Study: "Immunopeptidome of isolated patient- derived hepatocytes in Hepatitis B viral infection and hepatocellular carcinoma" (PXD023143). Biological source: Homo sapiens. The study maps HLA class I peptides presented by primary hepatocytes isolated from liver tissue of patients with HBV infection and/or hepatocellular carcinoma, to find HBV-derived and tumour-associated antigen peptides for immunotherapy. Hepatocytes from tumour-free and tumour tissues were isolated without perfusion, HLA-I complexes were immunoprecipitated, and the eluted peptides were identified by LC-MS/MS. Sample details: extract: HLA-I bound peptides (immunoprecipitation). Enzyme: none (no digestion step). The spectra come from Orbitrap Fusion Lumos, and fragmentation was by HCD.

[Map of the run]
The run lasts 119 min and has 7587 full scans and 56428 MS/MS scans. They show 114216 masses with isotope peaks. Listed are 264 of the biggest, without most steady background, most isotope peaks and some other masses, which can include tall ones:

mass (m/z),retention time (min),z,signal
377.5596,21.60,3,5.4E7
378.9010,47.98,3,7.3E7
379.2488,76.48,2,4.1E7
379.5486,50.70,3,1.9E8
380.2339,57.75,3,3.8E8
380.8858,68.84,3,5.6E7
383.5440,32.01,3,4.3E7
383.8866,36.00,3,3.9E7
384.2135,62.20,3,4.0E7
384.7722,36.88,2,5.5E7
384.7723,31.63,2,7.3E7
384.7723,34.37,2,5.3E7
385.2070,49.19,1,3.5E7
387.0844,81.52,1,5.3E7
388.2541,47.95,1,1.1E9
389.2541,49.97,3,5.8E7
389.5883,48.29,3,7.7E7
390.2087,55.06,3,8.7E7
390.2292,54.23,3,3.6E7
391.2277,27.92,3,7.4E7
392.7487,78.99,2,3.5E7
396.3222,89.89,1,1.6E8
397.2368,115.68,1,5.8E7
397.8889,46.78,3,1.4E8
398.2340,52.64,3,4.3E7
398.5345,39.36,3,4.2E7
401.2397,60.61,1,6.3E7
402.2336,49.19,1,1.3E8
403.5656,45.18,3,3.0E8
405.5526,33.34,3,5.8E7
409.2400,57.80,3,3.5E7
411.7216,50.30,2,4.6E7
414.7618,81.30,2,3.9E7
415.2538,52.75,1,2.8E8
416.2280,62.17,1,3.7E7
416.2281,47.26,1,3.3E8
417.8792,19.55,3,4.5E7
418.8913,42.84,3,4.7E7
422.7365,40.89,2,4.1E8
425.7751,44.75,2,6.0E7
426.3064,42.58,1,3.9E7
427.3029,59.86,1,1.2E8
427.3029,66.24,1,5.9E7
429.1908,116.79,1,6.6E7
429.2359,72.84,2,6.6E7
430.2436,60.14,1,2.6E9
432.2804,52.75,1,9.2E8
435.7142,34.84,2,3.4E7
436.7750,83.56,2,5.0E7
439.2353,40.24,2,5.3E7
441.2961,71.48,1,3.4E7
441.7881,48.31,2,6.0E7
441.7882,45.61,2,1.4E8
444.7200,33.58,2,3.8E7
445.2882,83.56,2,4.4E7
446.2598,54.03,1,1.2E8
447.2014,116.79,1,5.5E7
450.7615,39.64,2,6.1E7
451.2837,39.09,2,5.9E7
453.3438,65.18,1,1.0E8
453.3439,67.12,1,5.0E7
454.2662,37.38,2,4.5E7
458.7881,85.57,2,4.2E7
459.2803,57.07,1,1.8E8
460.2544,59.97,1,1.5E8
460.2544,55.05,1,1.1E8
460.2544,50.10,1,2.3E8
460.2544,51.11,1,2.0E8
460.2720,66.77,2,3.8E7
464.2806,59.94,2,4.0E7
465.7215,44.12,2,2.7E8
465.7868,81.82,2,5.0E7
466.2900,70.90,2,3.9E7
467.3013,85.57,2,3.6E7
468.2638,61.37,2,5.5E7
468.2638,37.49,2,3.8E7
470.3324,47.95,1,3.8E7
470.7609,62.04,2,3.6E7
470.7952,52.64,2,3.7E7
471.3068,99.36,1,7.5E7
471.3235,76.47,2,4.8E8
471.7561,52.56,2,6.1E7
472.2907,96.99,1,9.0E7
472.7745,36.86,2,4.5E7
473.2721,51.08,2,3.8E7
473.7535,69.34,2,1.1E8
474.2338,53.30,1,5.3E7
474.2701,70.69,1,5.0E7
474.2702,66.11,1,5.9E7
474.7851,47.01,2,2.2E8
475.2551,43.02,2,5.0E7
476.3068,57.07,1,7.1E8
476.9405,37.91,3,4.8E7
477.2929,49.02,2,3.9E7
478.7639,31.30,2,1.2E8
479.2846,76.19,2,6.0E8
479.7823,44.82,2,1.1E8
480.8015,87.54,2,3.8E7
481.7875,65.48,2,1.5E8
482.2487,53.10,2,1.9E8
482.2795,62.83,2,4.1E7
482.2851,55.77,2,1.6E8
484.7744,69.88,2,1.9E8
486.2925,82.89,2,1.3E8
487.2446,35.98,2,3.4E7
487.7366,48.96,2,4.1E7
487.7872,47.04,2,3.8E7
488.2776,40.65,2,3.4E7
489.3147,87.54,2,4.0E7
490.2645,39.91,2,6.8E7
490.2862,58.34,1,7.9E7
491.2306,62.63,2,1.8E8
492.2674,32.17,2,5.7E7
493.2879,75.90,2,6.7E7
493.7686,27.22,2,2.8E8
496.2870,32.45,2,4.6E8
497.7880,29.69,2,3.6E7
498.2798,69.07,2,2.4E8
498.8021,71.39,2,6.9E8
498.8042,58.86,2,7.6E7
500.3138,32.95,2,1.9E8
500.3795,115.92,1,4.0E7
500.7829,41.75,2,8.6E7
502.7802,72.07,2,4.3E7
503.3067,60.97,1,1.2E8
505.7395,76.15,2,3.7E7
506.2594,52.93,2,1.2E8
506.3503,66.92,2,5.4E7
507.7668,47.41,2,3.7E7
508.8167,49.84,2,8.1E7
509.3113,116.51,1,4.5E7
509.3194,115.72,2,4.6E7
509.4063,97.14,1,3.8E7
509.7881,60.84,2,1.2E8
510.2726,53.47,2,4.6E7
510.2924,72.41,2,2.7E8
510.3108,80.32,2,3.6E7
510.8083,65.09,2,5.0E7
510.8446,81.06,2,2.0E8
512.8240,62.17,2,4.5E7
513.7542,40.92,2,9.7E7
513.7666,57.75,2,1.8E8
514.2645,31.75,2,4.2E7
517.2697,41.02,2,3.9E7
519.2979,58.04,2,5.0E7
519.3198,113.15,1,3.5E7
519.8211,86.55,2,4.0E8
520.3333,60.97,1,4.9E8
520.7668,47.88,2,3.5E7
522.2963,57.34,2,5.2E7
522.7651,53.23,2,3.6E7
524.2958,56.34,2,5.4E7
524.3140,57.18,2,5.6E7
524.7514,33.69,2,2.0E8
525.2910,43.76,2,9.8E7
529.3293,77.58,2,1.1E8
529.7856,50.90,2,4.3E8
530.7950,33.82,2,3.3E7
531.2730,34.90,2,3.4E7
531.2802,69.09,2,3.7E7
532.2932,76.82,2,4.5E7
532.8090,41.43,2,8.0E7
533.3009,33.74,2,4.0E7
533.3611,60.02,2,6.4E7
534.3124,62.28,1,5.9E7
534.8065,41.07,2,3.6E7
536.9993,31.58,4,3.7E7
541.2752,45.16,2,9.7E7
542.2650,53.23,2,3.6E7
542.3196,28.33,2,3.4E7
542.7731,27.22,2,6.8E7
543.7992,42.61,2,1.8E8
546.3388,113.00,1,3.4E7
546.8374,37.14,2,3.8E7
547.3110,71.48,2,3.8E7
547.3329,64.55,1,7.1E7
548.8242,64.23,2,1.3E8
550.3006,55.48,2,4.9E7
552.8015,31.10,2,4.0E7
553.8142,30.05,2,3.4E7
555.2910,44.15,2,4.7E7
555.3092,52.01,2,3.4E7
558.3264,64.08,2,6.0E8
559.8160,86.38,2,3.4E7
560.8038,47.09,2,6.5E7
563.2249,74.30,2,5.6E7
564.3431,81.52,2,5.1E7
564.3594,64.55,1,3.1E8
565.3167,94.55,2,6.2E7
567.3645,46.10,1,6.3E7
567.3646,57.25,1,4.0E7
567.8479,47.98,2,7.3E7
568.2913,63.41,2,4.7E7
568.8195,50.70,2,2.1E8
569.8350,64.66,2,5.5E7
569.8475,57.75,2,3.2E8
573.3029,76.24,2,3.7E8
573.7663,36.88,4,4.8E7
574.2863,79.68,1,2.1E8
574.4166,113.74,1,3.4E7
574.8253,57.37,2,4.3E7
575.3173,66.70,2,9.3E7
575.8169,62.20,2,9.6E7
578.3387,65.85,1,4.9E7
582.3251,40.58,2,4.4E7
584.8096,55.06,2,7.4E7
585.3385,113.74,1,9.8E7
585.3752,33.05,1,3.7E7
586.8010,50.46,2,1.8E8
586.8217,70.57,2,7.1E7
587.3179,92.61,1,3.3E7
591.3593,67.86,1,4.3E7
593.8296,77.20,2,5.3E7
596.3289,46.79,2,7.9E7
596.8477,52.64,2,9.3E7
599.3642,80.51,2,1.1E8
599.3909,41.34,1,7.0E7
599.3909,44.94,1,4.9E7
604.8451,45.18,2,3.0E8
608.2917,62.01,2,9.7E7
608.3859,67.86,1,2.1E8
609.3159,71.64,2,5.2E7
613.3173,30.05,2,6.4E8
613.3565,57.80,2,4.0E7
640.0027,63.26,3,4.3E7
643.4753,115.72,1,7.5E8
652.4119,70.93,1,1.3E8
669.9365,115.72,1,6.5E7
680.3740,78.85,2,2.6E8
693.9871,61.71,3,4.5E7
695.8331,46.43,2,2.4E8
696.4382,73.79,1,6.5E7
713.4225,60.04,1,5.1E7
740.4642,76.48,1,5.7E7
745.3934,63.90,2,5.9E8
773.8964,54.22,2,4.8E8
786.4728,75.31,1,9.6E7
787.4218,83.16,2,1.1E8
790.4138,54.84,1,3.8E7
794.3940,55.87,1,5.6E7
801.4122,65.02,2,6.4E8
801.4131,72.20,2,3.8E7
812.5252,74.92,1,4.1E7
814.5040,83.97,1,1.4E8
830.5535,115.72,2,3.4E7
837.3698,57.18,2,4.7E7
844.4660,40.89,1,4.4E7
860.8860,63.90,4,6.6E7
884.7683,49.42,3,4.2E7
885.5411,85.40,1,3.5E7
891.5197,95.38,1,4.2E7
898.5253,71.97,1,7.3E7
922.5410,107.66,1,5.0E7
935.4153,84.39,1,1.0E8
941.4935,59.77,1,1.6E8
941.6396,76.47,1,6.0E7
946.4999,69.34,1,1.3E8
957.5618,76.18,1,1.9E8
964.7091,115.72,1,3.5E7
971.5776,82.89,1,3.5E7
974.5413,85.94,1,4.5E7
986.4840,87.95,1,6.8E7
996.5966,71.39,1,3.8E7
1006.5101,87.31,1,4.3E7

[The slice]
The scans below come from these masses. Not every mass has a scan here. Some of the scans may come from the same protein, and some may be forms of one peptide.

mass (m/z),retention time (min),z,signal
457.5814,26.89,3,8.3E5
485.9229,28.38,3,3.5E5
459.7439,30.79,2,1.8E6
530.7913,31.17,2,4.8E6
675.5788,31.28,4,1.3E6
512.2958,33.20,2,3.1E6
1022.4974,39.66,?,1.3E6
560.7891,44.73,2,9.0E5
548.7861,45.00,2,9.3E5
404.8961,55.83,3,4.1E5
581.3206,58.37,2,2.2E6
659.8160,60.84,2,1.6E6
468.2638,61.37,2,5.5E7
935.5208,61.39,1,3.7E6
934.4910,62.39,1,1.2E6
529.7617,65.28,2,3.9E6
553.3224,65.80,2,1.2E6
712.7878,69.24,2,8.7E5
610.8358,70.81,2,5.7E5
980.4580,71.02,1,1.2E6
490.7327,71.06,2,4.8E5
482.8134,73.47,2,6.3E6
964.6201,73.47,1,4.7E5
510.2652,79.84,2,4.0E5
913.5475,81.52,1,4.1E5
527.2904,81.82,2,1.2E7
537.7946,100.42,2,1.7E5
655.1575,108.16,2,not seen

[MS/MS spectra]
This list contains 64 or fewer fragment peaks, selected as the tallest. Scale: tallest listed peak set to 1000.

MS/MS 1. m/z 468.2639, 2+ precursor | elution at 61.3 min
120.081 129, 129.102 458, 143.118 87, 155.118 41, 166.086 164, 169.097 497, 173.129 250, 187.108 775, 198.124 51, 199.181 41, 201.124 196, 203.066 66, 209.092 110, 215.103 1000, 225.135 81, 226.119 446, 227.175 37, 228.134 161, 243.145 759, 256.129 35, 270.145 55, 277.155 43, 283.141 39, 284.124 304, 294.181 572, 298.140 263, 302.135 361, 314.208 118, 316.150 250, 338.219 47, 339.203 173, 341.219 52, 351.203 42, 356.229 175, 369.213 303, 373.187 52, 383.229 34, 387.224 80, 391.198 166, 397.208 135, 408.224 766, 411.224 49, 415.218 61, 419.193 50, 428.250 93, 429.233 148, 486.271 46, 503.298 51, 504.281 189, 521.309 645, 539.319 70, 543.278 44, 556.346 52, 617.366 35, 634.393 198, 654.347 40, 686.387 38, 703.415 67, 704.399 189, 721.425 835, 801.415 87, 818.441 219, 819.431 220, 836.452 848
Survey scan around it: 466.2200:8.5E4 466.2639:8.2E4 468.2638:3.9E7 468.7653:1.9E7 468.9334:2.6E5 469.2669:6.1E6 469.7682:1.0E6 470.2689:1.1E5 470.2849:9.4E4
Fragment ions:
166.086	y1+ +F
294.181	y2+ +K
408.224	y3+ +N
521.309	y4+ +I
634.393	y5+ +L
721.425	y6+ +S
836.452	y7+ +D
215.103	b2+ +VD
302.135	b3+ +S
415.218	b4+ +L
277.155	y2-NH3+
391.198	y3-NH3+
503.298	y4-H2O+
504.281	y4-NH3+
617.366	y5-NH3+
703.415	y6-H2O+
704.399	y6-NH3+
818.441	y7-H2O+
819.431	y7-NH3+
284.124	b3-H2O+
397.208	b4-H2O+
187.108	a2+
387.224	a4+
173.129	int(SL-CO)
199.181	int(LI-CO)
201.124	int(SL)
203.066	int(DS)
227.175	int(LI)
228.134	int(IN)
243.145	int(NK)
298.140	int(DSL-H2O)
314.208	int(SLI)
316.150	int(DSL)
341.219	int(LIN)
356.229	int(INK)
428.250	int(SLIN)
429.233	int(DSLI)
120.081	F immonium
Shortlist:
* VDSLINKF, confident

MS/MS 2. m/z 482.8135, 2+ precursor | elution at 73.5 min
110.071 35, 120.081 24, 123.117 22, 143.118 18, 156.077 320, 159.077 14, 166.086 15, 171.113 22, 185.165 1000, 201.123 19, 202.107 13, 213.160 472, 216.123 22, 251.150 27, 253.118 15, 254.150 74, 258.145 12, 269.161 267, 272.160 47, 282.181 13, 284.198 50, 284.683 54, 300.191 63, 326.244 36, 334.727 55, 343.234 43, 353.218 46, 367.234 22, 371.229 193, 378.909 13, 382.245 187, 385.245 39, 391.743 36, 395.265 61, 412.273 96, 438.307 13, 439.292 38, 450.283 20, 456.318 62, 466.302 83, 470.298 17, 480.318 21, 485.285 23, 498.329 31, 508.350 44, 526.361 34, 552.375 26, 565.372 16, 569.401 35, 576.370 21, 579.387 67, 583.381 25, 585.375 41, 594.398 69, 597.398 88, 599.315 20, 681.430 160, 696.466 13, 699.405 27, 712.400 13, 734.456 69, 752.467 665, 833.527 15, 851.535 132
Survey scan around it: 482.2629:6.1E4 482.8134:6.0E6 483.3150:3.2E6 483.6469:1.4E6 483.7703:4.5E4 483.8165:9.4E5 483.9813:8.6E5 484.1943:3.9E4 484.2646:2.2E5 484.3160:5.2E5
Fragment ions:
156.077	y1+ +H
269.161	y2+ +L
382.245	y3+ +L
594.398	y5+ +LV
681.430	y6+ +S
752.467	y7+ +A
851.535	y8+ +V
213.160	b2+ +IV
284.198	b3+ +A
371.229	b4+ +S
583.381	b6+ +LV
696.466	b7+ +L
251.150	y2-H2O+
734.456	y7-H2O+
833.527	y8-H2O+
353.218	b4-H2O+
466.302	b5-H2O+
565.372	b6-H2O+
185.165	a2+
343.234	a4+
143.118	int(VA-CO)
159.077	int(AS)
171.113	int(VA)
201.123	int(SL)
254.150	int(ASL-H2O)
258.145	int(VAS)
272.160	int(ASL)
282.181	int(SLV-H2O)
300.191	int(SLV)
326.244	int(LVL)
110.071	H immonium
Shortlist:
* IVASLVLLH, confident

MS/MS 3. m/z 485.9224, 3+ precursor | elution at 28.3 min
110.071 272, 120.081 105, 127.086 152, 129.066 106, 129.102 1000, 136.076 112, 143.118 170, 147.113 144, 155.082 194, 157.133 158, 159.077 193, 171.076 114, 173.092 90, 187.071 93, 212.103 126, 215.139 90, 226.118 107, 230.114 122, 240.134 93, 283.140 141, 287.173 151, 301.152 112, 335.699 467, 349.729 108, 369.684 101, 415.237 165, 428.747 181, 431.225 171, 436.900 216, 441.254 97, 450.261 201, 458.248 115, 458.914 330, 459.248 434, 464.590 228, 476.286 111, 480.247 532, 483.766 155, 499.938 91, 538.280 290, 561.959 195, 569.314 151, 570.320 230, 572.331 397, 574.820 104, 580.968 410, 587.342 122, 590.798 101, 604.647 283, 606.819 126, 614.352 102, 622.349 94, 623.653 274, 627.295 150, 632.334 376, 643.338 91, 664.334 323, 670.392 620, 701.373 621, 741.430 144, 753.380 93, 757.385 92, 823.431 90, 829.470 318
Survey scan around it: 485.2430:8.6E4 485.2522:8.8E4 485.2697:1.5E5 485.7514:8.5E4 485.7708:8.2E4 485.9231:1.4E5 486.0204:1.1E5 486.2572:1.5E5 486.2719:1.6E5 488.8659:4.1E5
Fragment ions:
459.248	y3+ +HRF
572.331	y4+ +L
701.373	y5+ +E
829.470	y6+ +K
415.237	y6++
483.766	y7++ +H
606.819	y9++ +M(ox)V
664.334	y10++ +D
627.295	b5+
574.820	y9-CH4SO++
632.334	y10-CH4SO++
226.118	b2-H2O+
369.684	b6-NH3++
464.590	prec-CH4SO+++
480.247	prec-NH3+++
110.071	H immonium
120.081	F immonium
Shortlist:
* KDM(ox)VHKELHRF, confident

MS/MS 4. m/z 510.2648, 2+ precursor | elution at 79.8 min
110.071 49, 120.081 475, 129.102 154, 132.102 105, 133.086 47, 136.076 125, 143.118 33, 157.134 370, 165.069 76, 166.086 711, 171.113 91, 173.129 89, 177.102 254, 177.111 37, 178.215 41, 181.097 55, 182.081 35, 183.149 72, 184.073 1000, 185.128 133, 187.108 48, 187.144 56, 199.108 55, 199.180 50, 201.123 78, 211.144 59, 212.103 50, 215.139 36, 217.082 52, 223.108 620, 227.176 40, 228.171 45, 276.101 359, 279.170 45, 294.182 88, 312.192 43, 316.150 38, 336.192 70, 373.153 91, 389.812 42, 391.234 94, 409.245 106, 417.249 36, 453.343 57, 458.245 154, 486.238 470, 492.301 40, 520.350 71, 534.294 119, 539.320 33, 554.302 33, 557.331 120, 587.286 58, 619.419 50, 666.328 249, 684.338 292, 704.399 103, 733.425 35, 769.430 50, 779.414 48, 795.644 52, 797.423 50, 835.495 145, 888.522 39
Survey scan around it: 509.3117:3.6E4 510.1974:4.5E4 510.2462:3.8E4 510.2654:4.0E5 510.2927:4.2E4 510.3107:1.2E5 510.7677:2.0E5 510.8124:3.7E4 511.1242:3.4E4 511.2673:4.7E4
Fragment ions:
166.086	y1+ +F
223.108	y2+ +G
336.192	y3+ +I
534.294	y5+ +PT
276.101	b2+ +M(ox)Q
373.153	b3+ +P
486.238	b4+ +I
684.338	b6+ +PT
797.423	b7+ +I
212.103	b2-CH4SO+
666.328	b6-H2O+
733.425	b7-CH4SO+
779.414	b7-H2O+
458.245	a4+
769.430	a7+
143.118	int(IG-CO)
171.113	int(IG)
181.097	int(PT-H2O)
183.149	int(PI-CO)
187.144	int(TI-CO)
199.108	int(PT)
211.144	int(PI)
215.139	int(TI)
294.182	int(IPT-H2O)
312.192	int(IPT)
409.245	int(PIPT)
120.081	F immonium
Shortlist:
* M(ox)QPIPTIGF, confident
Probable second peptide in the scan: ALSEVKLFI (2+, m/z 510.31): y1+ 132.102, b2+ 185.128, y2+ 279.170, y4+ 520.350, y5+ 619.419, y7+ 835.495, b8+ 888.522

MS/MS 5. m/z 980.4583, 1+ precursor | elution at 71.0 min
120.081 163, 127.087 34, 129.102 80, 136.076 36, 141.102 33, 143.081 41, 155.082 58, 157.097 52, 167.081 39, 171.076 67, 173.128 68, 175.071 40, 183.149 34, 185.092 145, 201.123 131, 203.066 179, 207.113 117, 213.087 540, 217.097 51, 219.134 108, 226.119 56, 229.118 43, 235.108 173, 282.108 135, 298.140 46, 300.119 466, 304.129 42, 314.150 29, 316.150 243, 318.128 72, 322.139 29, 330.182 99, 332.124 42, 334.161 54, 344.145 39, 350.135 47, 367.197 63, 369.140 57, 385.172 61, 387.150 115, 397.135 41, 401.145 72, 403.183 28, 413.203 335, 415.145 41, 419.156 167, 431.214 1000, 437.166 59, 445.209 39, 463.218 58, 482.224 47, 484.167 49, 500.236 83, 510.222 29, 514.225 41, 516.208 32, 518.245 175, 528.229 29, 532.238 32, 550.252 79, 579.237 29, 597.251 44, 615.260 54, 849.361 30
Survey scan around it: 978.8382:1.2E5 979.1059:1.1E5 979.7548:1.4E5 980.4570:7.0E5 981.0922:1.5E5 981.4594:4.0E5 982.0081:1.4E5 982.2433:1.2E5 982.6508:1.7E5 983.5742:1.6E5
Fragment ions:
219.134	y2+ +SL
334.161	y3+ +D
431.214	y4+ +P
518.245	y5+ +S
235.108	b2+ +FS
463.218	b4+ +ID
550.252	b5+ +S
849.361	b8+ +PDS
201.123	y2-H2O+
316.150	y3-H2O+
413.203	y4-H2O+
500.236	y5-H2O+
615.260	y6-H2O+
445.209	b4-H2O+
532.238	b5-H2O+
207.113	a2+
282.108	int(DSP-H2O)
300.119	int(DSP)
387.150	int(SPDS)
403.183	int(SIDS)
415.145	int(DSPD)
120.081	F immonium
Shortlist:
* FSIDSPDSL, confident

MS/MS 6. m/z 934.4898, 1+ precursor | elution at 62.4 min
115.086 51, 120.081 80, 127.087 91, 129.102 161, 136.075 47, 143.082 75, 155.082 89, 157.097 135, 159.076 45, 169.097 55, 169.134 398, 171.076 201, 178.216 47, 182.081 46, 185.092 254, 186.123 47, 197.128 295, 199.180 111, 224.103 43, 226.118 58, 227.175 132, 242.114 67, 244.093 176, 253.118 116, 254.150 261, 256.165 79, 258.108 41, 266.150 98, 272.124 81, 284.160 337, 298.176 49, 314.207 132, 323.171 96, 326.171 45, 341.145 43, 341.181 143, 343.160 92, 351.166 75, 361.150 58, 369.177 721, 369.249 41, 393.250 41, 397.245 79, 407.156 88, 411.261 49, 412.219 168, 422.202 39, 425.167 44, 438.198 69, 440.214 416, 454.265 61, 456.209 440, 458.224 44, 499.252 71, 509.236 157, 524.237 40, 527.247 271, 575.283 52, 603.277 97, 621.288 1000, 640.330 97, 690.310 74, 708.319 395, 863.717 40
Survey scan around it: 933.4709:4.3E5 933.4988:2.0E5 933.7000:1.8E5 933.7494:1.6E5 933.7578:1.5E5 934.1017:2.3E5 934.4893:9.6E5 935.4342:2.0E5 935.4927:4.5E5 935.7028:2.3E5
Fragment ions:
182.081	y1+ +Y
253.118	y2+ +A
425.167	y4+ +GD
524.237	y5+ +V
621.288	y6+ +P
708.319	y7+ +S
227.175	b2+ +II
314.207	b3+ +S
411.261	b4+ +P
407.156	y4-H2O+
603.277	y6-H2O+
690.310	y7-H2O+
393.250	b4-H2O+
199.180	a2+
244.093	int(GDA)
254.150	int(PVG)
266.150	int(SPV-H2O)
272.124	int(VGD)
284.160	int(SPV)
298.176	int(ISP)
341.181	int(SPVG)
343.160	int(VGDA)
369.177	int(PVGD)
397.245	int(ISPV)
440.214	int(PVGDA)
136.075	Y immonium
Shortlist:
* IISPVGDAY, fairly confident

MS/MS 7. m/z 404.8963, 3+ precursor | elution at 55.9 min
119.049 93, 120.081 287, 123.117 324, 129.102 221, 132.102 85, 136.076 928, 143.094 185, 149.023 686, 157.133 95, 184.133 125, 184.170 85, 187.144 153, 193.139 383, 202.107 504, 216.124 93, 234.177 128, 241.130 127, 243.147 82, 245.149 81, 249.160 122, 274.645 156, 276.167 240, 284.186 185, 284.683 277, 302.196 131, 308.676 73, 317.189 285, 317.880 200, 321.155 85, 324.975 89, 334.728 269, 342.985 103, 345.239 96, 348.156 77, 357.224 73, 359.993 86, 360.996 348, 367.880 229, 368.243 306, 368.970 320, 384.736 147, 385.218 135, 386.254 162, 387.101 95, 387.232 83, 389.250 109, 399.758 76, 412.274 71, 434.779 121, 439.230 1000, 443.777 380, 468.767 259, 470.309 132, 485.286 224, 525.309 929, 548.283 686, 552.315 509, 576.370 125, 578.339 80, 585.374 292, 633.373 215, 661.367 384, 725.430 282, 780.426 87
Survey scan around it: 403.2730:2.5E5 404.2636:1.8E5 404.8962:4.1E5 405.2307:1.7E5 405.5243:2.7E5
Fragment ions:
439.230	y3+ +TRY
552.315	y4+ +I
780.426	y6+ +DI
468.767	y7++ +R
525.309	y8++ +L
548.283	b4+
274.645	b4++
661.367	b5+ +I
321.155	y2-NH3+
249.160	a2+
633.373	a5+
385.218	int(LRD)
136.076	Y immonium
Shortlist:
* YLRDIITRY, confident

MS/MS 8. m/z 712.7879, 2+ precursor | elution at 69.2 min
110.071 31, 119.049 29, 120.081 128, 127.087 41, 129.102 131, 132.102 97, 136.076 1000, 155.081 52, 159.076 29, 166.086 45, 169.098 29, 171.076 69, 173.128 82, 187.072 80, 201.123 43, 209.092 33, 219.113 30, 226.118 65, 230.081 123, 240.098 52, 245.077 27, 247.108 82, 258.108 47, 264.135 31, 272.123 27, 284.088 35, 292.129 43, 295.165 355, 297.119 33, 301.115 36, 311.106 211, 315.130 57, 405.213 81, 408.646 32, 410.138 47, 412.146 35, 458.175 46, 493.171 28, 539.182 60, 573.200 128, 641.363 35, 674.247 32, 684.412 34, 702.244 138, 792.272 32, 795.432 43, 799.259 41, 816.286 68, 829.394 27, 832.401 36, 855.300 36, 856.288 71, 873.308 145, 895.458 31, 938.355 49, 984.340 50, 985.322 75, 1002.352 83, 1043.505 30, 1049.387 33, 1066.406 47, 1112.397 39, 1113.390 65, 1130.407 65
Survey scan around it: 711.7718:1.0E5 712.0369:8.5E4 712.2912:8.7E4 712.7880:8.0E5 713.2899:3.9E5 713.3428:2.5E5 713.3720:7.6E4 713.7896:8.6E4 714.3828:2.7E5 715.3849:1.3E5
Fragment ions:
132.102	y1+ +L
295.165	y2+ +Y
311.106	b2+ +YM(ox)
458.175	b3+ +F
573.200	b4+ +D
702.244	b5+ +E
816.286	b6+ +N
873.308	b7+ +G
1002.352	b8+ +E
1130.407	b9+ +Q
405.213	y3-H2O+
247.108	b2-CH4SO+
799.259	b6-NH3+
855.300	b7-H2O+
856.288	b7-NH3+
938.355	b8-CH4SO+
984.340	b8-H2O+
985.322	b8-NH3+
1066.406	b9-CH4SO+
1112.397	b9-H2O+
1113.390	b9-NH3+
674.247	a5+
159.076	int(GE-CO)
187.072	int(GE)
240.098	int(EQ-H2O)
245.077	int(DE)
258.108	int(EQ)
264.135	int(QY-CO)
292.129	int(QY)
297.119	int(GEQ-H2O)
301.115	int(ENG)
315.130	int(GEQ)
410.138	int(M(ox)FD)
539.182	int(M(ox)FDE)
120.081	F immonium
136.076	Y immonium
Shortlist:
* YM(ox)FDENGEQYL, confident

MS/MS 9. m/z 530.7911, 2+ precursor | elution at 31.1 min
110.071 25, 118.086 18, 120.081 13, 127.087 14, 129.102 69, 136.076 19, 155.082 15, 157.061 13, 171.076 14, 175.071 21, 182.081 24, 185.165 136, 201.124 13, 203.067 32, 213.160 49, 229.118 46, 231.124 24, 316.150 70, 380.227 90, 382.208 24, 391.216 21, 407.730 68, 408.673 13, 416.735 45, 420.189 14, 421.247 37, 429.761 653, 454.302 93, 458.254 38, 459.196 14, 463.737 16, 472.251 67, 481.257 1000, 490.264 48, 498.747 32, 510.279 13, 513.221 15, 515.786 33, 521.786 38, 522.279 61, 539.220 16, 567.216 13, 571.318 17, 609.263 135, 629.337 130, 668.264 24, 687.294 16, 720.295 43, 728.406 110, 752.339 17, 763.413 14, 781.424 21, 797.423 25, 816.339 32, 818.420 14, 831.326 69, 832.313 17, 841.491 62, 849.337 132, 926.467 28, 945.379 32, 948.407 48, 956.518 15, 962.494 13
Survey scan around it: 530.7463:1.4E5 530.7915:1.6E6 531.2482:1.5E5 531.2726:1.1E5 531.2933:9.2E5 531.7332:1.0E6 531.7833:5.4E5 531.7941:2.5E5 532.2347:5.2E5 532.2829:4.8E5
Fragment ions:
118.086	y1+ +V
490.264	y4+ +SRE
429.761	y7++ +LVR
203.067	b2+ +SD
316.150	b3+ +L
571.318	b5+ +VR
407.730	b7++ +SR
472.251	b8++ +E
229.118	y2-H2O+
629.337	y5-NH3+
728.406	y6-NH3+
841.491	y7-NH3+
421.247	y7-NH3++
956.518	y8-NH3+
797.423	b7-NH3+
926.467	b8-NH3+
463.737	b8-NH3++
175.071	a2+
521.786	prec-H2O++
522.279	prec-NH3++
Shortlist:
* SDLVRSREV, confident

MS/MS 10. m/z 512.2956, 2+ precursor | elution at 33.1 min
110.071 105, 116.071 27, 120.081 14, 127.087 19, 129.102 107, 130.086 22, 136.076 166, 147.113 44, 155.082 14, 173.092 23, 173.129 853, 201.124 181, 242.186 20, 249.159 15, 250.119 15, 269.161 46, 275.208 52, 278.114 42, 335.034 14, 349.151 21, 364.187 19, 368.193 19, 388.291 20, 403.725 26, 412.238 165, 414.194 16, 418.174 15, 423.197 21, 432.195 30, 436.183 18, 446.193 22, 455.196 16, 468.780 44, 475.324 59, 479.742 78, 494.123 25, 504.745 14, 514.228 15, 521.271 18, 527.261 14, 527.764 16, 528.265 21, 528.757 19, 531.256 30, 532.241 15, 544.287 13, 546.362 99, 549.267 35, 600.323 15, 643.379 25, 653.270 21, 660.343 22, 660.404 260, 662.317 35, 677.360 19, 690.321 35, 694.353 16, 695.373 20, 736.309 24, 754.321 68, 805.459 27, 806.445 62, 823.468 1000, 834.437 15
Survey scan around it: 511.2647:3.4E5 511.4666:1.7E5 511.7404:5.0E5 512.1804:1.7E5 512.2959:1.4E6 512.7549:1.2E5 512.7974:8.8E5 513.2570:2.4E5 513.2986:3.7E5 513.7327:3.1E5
Fragment ions:
147.113	y1+ +K
275.208	y2+ +K
388.291	y3+ +L
475.324	y4+ +S
546.362	y5+ +A
660.404	y6+ +N
823.468	y7+ +Y
412.238	y7++
468.780	y8++ +I
201.124	b2+ +SI
364.187	b3+ +Y
549.267	b5+ +NA
129.102	y1-H2O+
130.086	y1-NH3+
643.379	y6-NH3+
805.459	y7-H2O+
806.445	y7-NH3+
403.725	y7-NH3++
531.256	b5-H2O+
532.241	b5-NH3+
173.129	a2+
521.271	a5+
242.186	int(LK)
250.119	int(YN-CO)
278.114	int(YN)
349.151	int(YNA)
436.183	int(YNAS)
136.076	Y immonium
Shortlist:
* SIYNASLKK, confident

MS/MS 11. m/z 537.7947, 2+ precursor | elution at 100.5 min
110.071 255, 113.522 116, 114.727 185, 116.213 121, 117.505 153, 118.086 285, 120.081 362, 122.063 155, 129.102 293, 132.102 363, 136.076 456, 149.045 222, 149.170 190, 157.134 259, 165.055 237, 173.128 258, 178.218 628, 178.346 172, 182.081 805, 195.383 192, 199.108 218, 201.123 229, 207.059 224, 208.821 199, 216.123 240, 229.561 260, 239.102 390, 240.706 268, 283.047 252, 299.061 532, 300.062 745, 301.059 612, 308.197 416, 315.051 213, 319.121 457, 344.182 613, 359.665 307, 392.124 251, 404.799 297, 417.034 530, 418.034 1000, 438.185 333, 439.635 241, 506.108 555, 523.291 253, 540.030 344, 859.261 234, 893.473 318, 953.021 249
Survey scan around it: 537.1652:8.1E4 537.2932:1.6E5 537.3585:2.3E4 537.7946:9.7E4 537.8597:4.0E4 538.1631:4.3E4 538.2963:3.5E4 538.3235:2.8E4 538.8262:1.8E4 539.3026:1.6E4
Fragment ions: no assignments
Shortlist: unknown

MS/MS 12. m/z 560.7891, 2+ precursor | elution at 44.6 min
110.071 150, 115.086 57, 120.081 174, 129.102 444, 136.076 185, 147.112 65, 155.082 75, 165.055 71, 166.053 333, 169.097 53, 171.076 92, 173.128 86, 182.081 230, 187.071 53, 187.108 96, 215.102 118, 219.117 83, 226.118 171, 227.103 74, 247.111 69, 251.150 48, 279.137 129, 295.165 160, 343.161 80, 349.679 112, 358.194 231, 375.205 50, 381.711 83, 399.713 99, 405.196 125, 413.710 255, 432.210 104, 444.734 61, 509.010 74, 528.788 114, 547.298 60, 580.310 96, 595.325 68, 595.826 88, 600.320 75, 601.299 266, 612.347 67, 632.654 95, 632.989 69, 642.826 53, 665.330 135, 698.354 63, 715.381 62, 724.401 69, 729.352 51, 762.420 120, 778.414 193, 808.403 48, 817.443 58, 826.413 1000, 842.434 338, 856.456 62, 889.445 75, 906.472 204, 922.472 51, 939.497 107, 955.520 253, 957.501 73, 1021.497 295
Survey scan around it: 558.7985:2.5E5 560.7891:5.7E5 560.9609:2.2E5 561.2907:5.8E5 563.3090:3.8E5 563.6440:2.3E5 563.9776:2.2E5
Fragment ions:
166.053	y1+ +M(ox)
279.137	y2+ +L
665.330	y5+ +RTE
778.414	y6+ +L
906.472	y7+ +Q
1021.497	y8+ +D
215.102	b2+ +VD
343.161	b3+ +Q
612.347	b5+ +LR
842.434	b7+ +TE
955.520	b8+ +L
889.445	y7-NH3+
444.734	y7-H2O++
957.501	y8-CH4SO+
595.325	b5-NH3+
187.108	a2+
528.788	prec-CH4SO++
Shortlist:
* VDQLRTELM(ox), confident

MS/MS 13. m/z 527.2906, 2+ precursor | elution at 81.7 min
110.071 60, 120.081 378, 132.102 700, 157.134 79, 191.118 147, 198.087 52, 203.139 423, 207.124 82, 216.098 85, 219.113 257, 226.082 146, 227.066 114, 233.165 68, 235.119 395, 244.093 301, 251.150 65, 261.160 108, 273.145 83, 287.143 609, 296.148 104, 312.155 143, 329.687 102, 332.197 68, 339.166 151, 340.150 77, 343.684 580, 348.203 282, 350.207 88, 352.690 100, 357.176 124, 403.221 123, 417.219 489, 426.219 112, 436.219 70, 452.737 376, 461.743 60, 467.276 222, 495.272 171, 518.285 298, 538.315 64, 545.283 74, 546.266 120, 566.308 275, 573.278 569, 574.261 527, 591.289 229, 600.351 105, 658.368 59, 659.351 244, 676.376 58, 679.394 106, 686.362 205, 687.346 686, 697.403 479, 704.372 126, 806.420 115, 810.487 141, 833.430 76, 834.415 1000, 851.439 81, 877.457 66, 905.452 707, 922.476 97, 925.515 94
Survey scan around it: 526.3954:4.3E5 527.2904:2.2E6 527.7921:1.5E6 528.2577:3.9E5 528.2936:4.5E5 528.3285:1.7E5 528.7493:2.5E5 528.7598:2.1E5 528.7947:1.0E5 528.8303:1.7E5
Fragment ions:
132.102	y1+ +L
203.139	y2+ +A
350.207	y3+ +F
600.351	y5+ +HI
697.403	y6+ +P
810.487	y7+ +I
925.515	y8+ +D
244.093	b2+ +QD
357.176	b3+ +I
591.289	b5+ +PH
296.148	b5++
704.372	b6+ +I
352.690	b6++
851.439	b7+ +F
426.219	b7++
922.476	b8+ +A
461.743	b8++
332.197	y3-H2O+
226.082	b2-H2O+
227.066	b2-NH3+
339.166	b3-H2O+
340.150	b3-NH3+
436.219	b4-H2O+
573.278	b5-H2O+
574.261	b5-NH3+
287.143	b5-H2O++
686.362	b6-H2O+
687.346	b6-NH3+
343.684	b6-H2O++
833.430	b7-H2O+
834.415	b7-NH3+
417.219	b7-H2O++
905.452	b8-NH3+
452.737	b8-H2O++
216.098	a2+
676.376	a6+
518.285	prec-H2O++
191.118	int(FA-CO)
207.124	int(PH-CO)
219.113	int(FA)
233.165	int(IF-CO)
235.119	int(PH)
251.150	int(HI)
261.160	int(IF)
348.203	int(IPH)
495.272	int(PHIF)
566.308	int(PHIFA)
110.071	H immonium
120.081	F immonium
Shortlist:
* QDIPHIFAL, confident

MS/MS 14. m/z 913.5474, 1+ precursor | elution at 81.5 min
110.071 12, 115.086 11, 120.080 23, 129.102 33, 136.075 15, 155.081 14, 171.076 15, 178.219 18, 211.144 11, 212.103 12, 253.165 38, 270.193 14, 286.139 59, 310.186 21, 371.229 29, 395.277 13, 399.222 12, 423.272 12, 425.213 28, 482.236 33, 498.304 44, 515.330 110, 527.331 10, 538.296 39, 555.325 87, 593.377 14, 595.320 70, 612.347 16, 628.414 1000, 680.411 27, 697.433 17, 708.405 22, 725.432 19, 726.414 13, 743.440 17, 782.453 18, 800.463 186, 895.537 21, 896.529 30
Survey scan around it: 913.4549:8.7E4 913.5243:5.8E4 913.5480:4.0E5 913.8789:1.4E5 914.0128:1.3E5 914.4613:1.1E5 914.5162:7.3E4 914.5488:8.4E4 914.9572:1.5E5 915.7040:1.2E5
Fragment ions:
515.330	y5+
628.414	y6+ +I
743.440	y7+ +D
800.463	y8+ +G
286.139	b3+ +IGD
399.222	b4+ +I
555.325	b5+ +R
612.347	b6+ +G
725.432	b7+ +I
782.453	b8+ +G
498.304	y5-NH3+
726.414	y7-NH3+
538.296	b5-NH3+
595.320	b6-NH3+
708.405	b7-NH3+
371.229	a4+
527.331	a5+
697.433	a7+
895.537	prec-H2O+
270.193	int(IR)
Shortlist:
* IGDIRGIGL, confident

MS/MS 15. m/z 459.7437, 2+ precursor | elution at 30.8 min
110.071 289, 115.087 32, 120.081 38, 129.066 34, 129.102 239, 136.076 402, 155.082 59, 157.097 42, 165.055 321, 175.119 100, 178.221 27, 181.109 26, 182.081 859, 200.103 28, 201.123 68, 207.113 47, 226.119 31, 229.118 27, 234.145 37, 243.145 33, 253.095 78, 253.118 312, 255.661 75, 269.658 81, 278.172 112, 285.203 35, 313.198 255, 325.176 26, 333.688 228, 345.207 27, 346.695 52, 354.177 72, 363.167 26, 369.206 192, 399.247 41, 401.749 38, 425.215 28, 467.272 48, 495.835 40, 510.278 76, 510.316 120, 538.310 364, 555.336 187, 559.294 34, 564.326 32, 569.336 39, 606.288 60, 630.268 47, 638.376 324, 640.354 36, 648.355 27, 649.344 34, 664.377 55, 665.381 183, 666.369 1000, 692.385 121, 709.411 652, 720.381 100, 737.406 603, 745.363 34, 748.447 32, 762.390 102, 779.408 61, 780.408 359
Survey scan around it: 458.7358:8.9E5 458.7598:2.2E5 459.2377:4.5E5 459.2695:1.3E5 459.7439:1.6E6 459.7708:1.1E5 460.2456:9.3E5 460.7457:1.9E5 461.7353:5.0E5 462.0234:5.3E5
Fragment ions:
182.081	y1+ +Y
253.118	y2+ +A
606.288	y6+
762.390	y7+ +R
157.097	b2+ +GV
313.198	b3+ +R
467.272	b5+ +PG
538.310	b6+ +A
269.658	b6++
666.369	b7+ +Q
333.688	b7++
737.406	b8+ +A
369.206	b8++
363.167	y3-H2O+
745.363	y7-NH3+
648.355	b7-H2O+
649.344	b7-NH3+
325.176	b7-NH3++
720.381	b8-NH3+
129.102	a2+
285.203	a3+
510.316	a6+
638.376	a7+
709.411	a8+
129.066	int(GA)
155.082	int(PG)
200.103	int(AQ)
226.119	int(PGA)
354.177	int(PGAQ)
425.215	int(PGAQA)
136.076	Y immonium
Shortlist:
* GVRPGAQAY, confident

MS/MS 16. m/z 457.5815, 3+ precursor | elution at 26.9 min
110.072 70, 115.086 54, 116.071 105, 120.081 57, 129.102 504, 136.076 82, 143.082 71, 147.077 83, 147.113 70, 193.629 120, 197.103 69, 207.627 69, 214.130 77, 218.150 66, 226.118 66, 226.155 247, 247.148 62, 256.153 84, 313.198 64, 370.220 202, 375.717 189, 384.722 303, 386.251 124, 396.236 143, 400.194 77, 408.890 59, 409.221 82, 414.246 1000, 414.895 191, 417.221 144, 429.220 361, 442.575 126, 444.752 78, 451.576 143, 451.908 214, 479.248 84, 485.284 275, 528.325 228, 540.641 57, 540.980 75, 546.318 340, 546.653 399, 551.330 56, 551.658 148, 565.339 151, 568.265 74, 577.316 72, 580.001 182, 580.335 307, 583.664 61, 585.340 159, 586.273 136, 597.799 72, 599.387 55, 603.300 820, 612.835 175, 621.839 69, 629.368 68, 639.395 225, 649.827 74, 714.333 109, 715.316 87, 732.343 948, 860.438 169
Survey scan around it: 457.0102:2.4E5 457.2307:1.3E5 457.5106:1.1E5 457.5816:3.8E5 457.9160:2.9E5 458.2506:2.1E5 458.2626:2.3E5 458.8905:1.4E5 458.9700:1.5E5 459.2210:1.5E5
Fragment ions:
147.077	y1+ +Q
417.221	y3+ +RN
603.300	y4+ +W
732.343	y5+ +E
860.438	y6+ +K
479.248	y7++ +P
214.130	b2+ +GR
313.198	b3+ +V
414.246	b4+ +T
207.627	b4++
256.153	b5++ +P
639.395	b6+ +K
384.722	b7++ +E
612.835	b10++ +WRN
400.194	y3-NH3+
586.273	y4-NH3+
714.333	y5-H2O+
715.316	y5-NH3+
197.103	b2-NH3+
396.236	b4-H2O+
247.148	b5-H2O++
375.717	b7-H2O++
386.251	a4+
451.576	prec-H2O+++
451.908	prec-NH3+++
226.155	int(PK)
Shortlist:
* GRVTPKEWRNQ, confident

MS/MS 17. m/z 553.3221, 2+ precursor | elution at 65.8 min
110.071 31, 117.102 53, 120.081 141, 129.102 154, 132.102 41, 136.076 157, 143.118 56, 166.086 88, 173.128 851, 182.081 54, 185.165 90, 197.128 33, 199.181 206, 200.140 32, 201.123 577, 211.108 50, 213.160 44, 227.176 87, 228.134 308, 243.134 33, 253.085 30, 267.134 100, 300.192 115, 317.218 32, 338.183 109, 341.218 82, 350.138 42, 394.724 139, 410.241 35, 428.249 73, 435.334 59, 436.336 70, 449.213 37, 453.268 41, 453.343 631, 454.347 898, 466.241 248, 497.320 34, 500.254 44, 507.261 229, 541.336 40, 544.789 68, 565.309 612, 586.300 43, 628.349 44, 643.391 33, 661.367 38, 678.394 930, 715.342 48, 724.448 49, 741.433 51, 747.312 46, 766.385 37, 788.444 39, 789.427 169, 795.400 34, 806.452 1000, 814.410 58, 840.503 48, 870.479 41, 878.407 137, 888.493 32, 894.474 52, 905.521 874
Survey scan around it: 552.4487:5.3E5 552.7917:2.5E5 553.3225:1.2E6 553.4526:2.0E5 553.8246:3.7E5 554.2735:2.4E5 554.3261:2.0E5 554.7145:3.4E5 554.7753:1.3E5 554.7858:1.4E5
Fragment ions:
182.081	y1+ +Y
338.183	y2+ +R
466.241	y3+ +Q
565.309	y4+ +V
678.394	y5+ +L
806.452	y6+ +Q
905.521	y7+ +V
453.268	y7++
201.123	b2+ +SI
300.192	b3+ +V
428.249	b4+ +Q
541.336	b5+ +L
449.213	y3-NH3+
661.367	y5-NH3+
789.427	y6-NH3+
888.493	y7-NH3+
410.241	b4-H2O+
173.128	a2+
185.165	int(IV-CO)
200.140	int(VQ-CO)
213.160	int(IV)
228.134	int(VQ)
341.218	int(IVQ)
497.320	int(LVQR)
136.076	Y immonium
Shortlist:
* SIVQLVQRY, confident

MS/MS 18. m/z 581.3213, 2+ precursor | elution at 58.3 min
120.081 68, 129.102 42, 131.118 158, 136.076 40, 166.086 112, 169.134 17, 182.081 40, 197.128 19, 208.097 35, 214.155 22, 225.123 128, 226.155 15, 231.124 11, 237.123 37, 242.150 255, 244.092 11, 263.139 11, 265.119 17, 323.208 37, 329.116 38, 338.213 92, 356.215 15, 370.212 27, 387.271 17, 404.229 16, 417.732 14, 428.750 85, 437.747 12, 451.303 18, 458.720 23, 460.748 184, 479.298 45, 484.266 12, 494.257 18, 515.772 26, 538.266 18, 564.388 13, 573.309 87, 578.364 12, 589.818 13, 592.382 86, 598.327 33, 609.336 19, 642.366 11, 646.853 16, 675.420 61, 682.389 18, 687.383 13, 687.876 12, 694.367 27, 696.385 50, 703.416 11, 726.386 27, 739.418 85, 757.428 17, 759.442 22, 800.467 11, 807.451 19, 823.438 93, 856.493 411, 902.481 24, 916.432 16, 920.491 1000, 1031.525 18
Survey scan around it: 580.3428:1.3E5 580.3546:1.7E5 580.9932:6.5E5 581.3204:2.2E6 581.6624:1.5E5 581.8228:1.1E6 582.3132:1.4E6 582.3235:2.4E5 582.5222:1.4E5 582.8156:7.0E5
Fragment ions:
182.081	y1+ +Y
329.116	y2+ +M(ox)
726.386	y6+
823.438	y7+ +P
920.491	y8+ +P
460.748	y8++
242.150	b2+ +IQ
265.119	y2-CH4SO+
759.442	y7-CH4SO+
856.493	y8-CH4SO+
428.750	y8-CH4SO++
1031.525	y9-NH3+
225.123	b2-NH3+
703.416	b7-NH3+
214.155	a2+
226.155	int(PK)
323.208	int(PPK)
479.298	int(PPKGV)
592.382	int(PPKGVL)
642.366	int(PKGVLM(ox))
136.076	Y immonium
Shortlist:
* IQPPKGVLM(ox)Y, confident

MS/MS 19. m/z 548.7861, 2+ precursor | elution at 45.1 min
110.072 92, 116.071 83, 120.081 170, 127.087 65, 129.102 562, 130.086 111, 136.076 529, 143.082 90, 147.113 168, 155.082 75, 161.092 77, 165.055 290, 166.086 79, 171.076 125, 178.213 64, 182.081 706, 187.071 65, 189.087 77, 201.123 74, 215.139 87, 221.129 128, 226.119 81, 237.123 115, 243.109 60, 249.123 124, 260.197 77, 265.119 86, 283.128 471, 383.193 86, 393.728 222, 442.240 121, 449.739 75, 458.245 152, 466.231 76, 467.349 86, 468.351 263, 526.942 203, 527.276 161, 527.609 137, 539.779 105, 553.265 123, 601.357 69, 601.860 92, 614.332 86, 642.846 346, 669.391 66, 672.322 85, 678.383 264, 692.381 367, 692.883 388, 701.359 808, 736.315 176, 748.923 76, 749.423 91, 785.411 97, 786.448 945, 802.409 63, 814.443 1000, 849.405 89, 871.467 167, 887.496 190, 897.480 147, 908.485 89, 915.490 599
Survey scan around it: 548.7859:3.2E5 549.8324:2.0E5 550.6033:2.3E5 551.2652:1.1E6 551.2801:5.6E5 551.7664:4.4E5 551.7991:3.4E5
Fragment ions:
182.081	y1+ +Y
283.128	y2+ +T
908.485	y7+
189.087	b2+ +ST
701.359	b6+
814.443	b7+ +I
915.490	b8+ +T
458.245	b8++
265.119	y2-H2O+
171.076	b2-H2O+
221.129	b4-NH3++
897.480	b8-H2O+
449.739	b8-NH3++
161.092	a2+
786.448	a7+
887.496	a8+
539.779	prec-H2O++
215.139	int(TI)
136.076	Y immonium
Shortlist:
* STIRENITY, confident

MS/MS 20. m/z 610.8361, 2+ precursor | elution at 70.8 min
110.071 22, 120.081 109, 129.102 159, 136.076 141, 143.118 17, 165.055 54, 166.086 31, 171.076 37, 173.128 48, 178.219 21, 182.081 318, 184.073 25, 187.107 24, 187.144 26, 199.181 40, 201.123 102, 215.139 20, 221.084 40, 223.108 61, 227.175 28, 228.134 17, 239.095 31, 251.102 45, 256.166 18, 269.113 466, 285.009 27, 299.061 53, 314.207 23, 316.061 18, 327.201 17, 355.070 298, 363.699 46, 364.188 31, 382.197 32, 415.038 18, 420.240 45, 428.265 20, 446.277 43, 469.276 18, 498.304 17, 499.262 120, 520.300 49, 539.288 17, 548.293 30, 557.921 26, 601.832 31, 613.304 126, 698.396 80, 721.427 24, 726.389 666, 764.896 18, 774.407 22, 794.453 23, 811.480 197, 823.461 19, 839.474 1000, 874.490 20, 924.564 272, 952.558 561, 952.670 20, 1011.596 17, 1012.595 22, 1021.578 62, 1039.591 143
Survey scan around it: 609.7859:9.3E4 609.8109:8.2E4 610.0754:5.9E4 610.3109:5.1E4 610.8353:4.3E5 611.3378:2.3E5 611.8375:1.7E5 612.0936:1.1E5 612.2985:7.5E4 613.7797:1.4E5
Fragment ions:
182.081	y1+ +Y
269.113	y2+ +S
382.197	y3+ +L
499.262	b4+
613.304	b6+ +GG
726.389	b7+ +L
363.699	b7++
839.474	b8+ +L
420.240	b8++
952.558	b9+ +L
1039.591	b10+ +S
520.300	b10++
251.102	y2-H2O+
364.188	y3-H2O+
1021.578	b10-H2O+
698.396	a7+
811.480	a8+
924.564	a9+
1011.596	a10+
601.832	prec-H2O++
173.128	int(LS-CO)
199.181	int(LL-CO)
201.123	int(LS)
227.175	int(LL)
228.134	int(LN)
314.207	int(LLS)
136.076	Y immonium
Shortlist:
* RLNDGGLLLSY, confident

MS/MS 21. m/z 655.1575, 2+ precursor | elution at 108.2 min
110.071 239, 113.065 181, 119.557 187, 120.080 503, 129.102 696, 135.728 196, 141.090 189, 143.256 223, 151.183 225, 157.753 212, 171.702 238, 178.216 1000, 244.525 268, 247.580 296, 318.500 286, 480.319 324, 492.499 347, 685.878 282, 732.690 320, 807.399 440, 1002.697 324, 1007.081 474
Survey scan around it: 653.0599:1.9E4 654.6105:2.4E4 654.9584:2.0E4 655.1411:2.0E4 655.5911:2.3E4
Fragment ions: no assignments
Shortlist: no reliable match

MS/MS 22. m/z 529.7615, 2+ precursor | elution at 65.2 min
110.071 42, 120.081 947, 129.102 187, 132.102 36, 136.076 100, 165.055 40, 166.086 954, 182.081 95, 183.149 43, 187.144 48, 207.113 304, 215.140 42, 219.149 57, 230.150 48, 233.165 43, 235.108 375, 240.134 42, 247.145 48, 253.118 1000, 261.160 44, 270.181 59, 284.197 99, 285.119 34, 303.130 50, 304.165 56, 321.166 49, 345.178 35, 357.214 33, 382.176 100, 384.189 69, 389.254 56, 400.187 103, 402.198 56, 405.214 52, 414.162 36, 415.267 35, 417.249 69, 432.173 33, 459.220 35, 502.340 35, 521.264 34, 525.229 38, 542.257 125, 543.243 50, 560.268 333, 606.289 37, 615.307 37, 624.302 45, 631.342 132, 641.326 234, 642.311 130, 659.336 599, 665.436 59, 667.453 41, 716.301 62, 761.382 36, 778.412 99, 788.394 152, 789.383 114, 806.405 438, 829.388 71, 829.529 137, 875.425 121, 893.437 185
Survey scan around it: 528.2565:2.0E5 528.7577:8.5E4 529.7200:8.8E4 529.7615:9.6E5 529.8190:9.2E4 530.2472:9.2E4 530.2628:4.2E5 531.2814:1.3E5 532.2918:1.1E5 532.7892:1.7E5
Fragment ions:
166.086	y1+ +F
253.118	y2+ +S
400.187	y3+ +F
345.178	b3+ +KES
459.220	b4+ +N
560.268	b5+ +T
659.336	b6+ +V
806.405	b7+ +F
893.437	b8+ +S
235.108	y2-H2O+
382.176	y3-H2O+
240.134	b2-H2O+
542.257	b5-H2O+
543.243	b5-NH3+
641.326	b6-H2O+
642.311	b6-NH3+
321.166	b6-H2O++
788.394	b7-H2O+
789.383	b7-NH3+
875.425	b8-H2O+
230.150	a2+
631.342	a6+
778.412	a7+
219.149	int(VF-CO)
247.145	int(VF)
285.119	int(SNT-H2O)
303.130	int(SNT)
402.198	int(SNTV)
432.173	int(ESNT)
120.081	F immonium
Shortlist:
* KESNTVFSF, confident

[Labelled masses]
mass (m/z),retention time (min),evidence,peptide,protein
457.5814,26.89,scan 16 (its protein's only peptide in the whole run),GRVTPKEWRNQ,COX7B (rests on one peptide)
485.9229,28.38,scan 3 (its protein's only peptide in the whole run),KDM(ox)VHKELHRF,YIF1A (rests on one peptide)
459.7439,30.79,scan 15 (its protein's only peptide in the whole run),GVRPGAQAY,GPC4 (rests on one peptide)
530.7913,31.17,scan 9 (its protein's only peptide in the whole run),SDLVRSREV,RRAD (rests on one peptide)
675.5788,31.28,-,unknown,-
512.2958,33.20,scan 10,SIYNASLKK,G6PC1
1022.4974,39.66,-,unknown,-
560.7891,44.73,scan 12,VDQLRTELM(ox),CGN
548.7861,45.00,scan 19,STIRENITY,ACACB
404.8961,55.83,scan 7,YLRDIITRY,ECH1
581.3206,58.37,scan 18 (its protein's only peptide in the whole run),IQPPKGVLM(ox)Y,PSMC3 (rests on one peptide)
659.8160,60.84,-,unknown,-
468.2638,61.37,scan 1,VDSLINKF,CGN
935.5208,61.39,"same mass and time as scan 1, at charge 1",VDSLINKF,CGN
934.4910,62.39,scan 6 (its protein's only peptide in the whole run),IISPVGDAY,NMNAT1 (rests on one peptide)
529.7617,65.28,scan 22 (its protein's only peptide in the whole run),KESNTVFSF,SH3BGRL2 (rests on one peptide)
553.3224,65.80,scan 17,SIVQLVQRY,ACACB (or a close relative)
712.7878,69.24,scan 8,YM(ox)FDENGEQYL,ETNPPL
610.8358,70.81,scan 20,RLNDGGLLLSY,ACACB
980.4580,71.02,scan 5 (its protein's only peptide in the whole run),FSIDSPDSL,RHOA (or a close relative) (rests on one peptide)
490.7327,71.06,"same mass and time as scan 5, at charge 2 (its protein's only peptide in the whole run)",FSIDSPDSL,RHOA (or a close relative) (rests on one peptide)
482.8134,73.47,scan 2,IVASLVLLH,G6PC1
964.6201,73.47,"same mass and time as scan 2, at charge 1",IVASLVLLH,G6PC1
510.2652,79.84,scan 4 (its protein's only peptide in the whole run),M(ox)QPIPTIGF,TRIM23 (rests on one peptide)
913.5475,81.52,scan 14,IGDIRGIGL,ETNPPL
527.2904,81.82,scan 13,QDIPHIFAL,LRP1
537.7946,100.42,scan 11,unknown,-
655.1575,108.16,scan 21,unknown,-

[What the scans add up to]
- Scans 1 and 12: 2 peptides of Cingulin (CGN, Q9P2M7). These scans cover residues 178-185 and 999-1007 of its 1203 residues.
- Scans 2 and 10: 2 peptides of Glucose-6-phosphatase catalytic subunit 1 (G6PC1, P35575). These scans cover residues 200-208 and 299-307 of its 357 residues.
- Scans 8 and 14: 2 peptides of Ethanolamine-phosphate phospho-lyase (ETNPPL, Q8TBG4). These scans cover residues 40-50 and 357-365 of its 499 residues.
- Scans 17, 19 and 20: 3 peptides of Acetyl-CoA carboxylase 2 (ACACB, O00763). These scans cover residues 851-861, 1110-1118 and 2397-2405 of its 2458 residues. 1 of the peptides could also come from a close relative.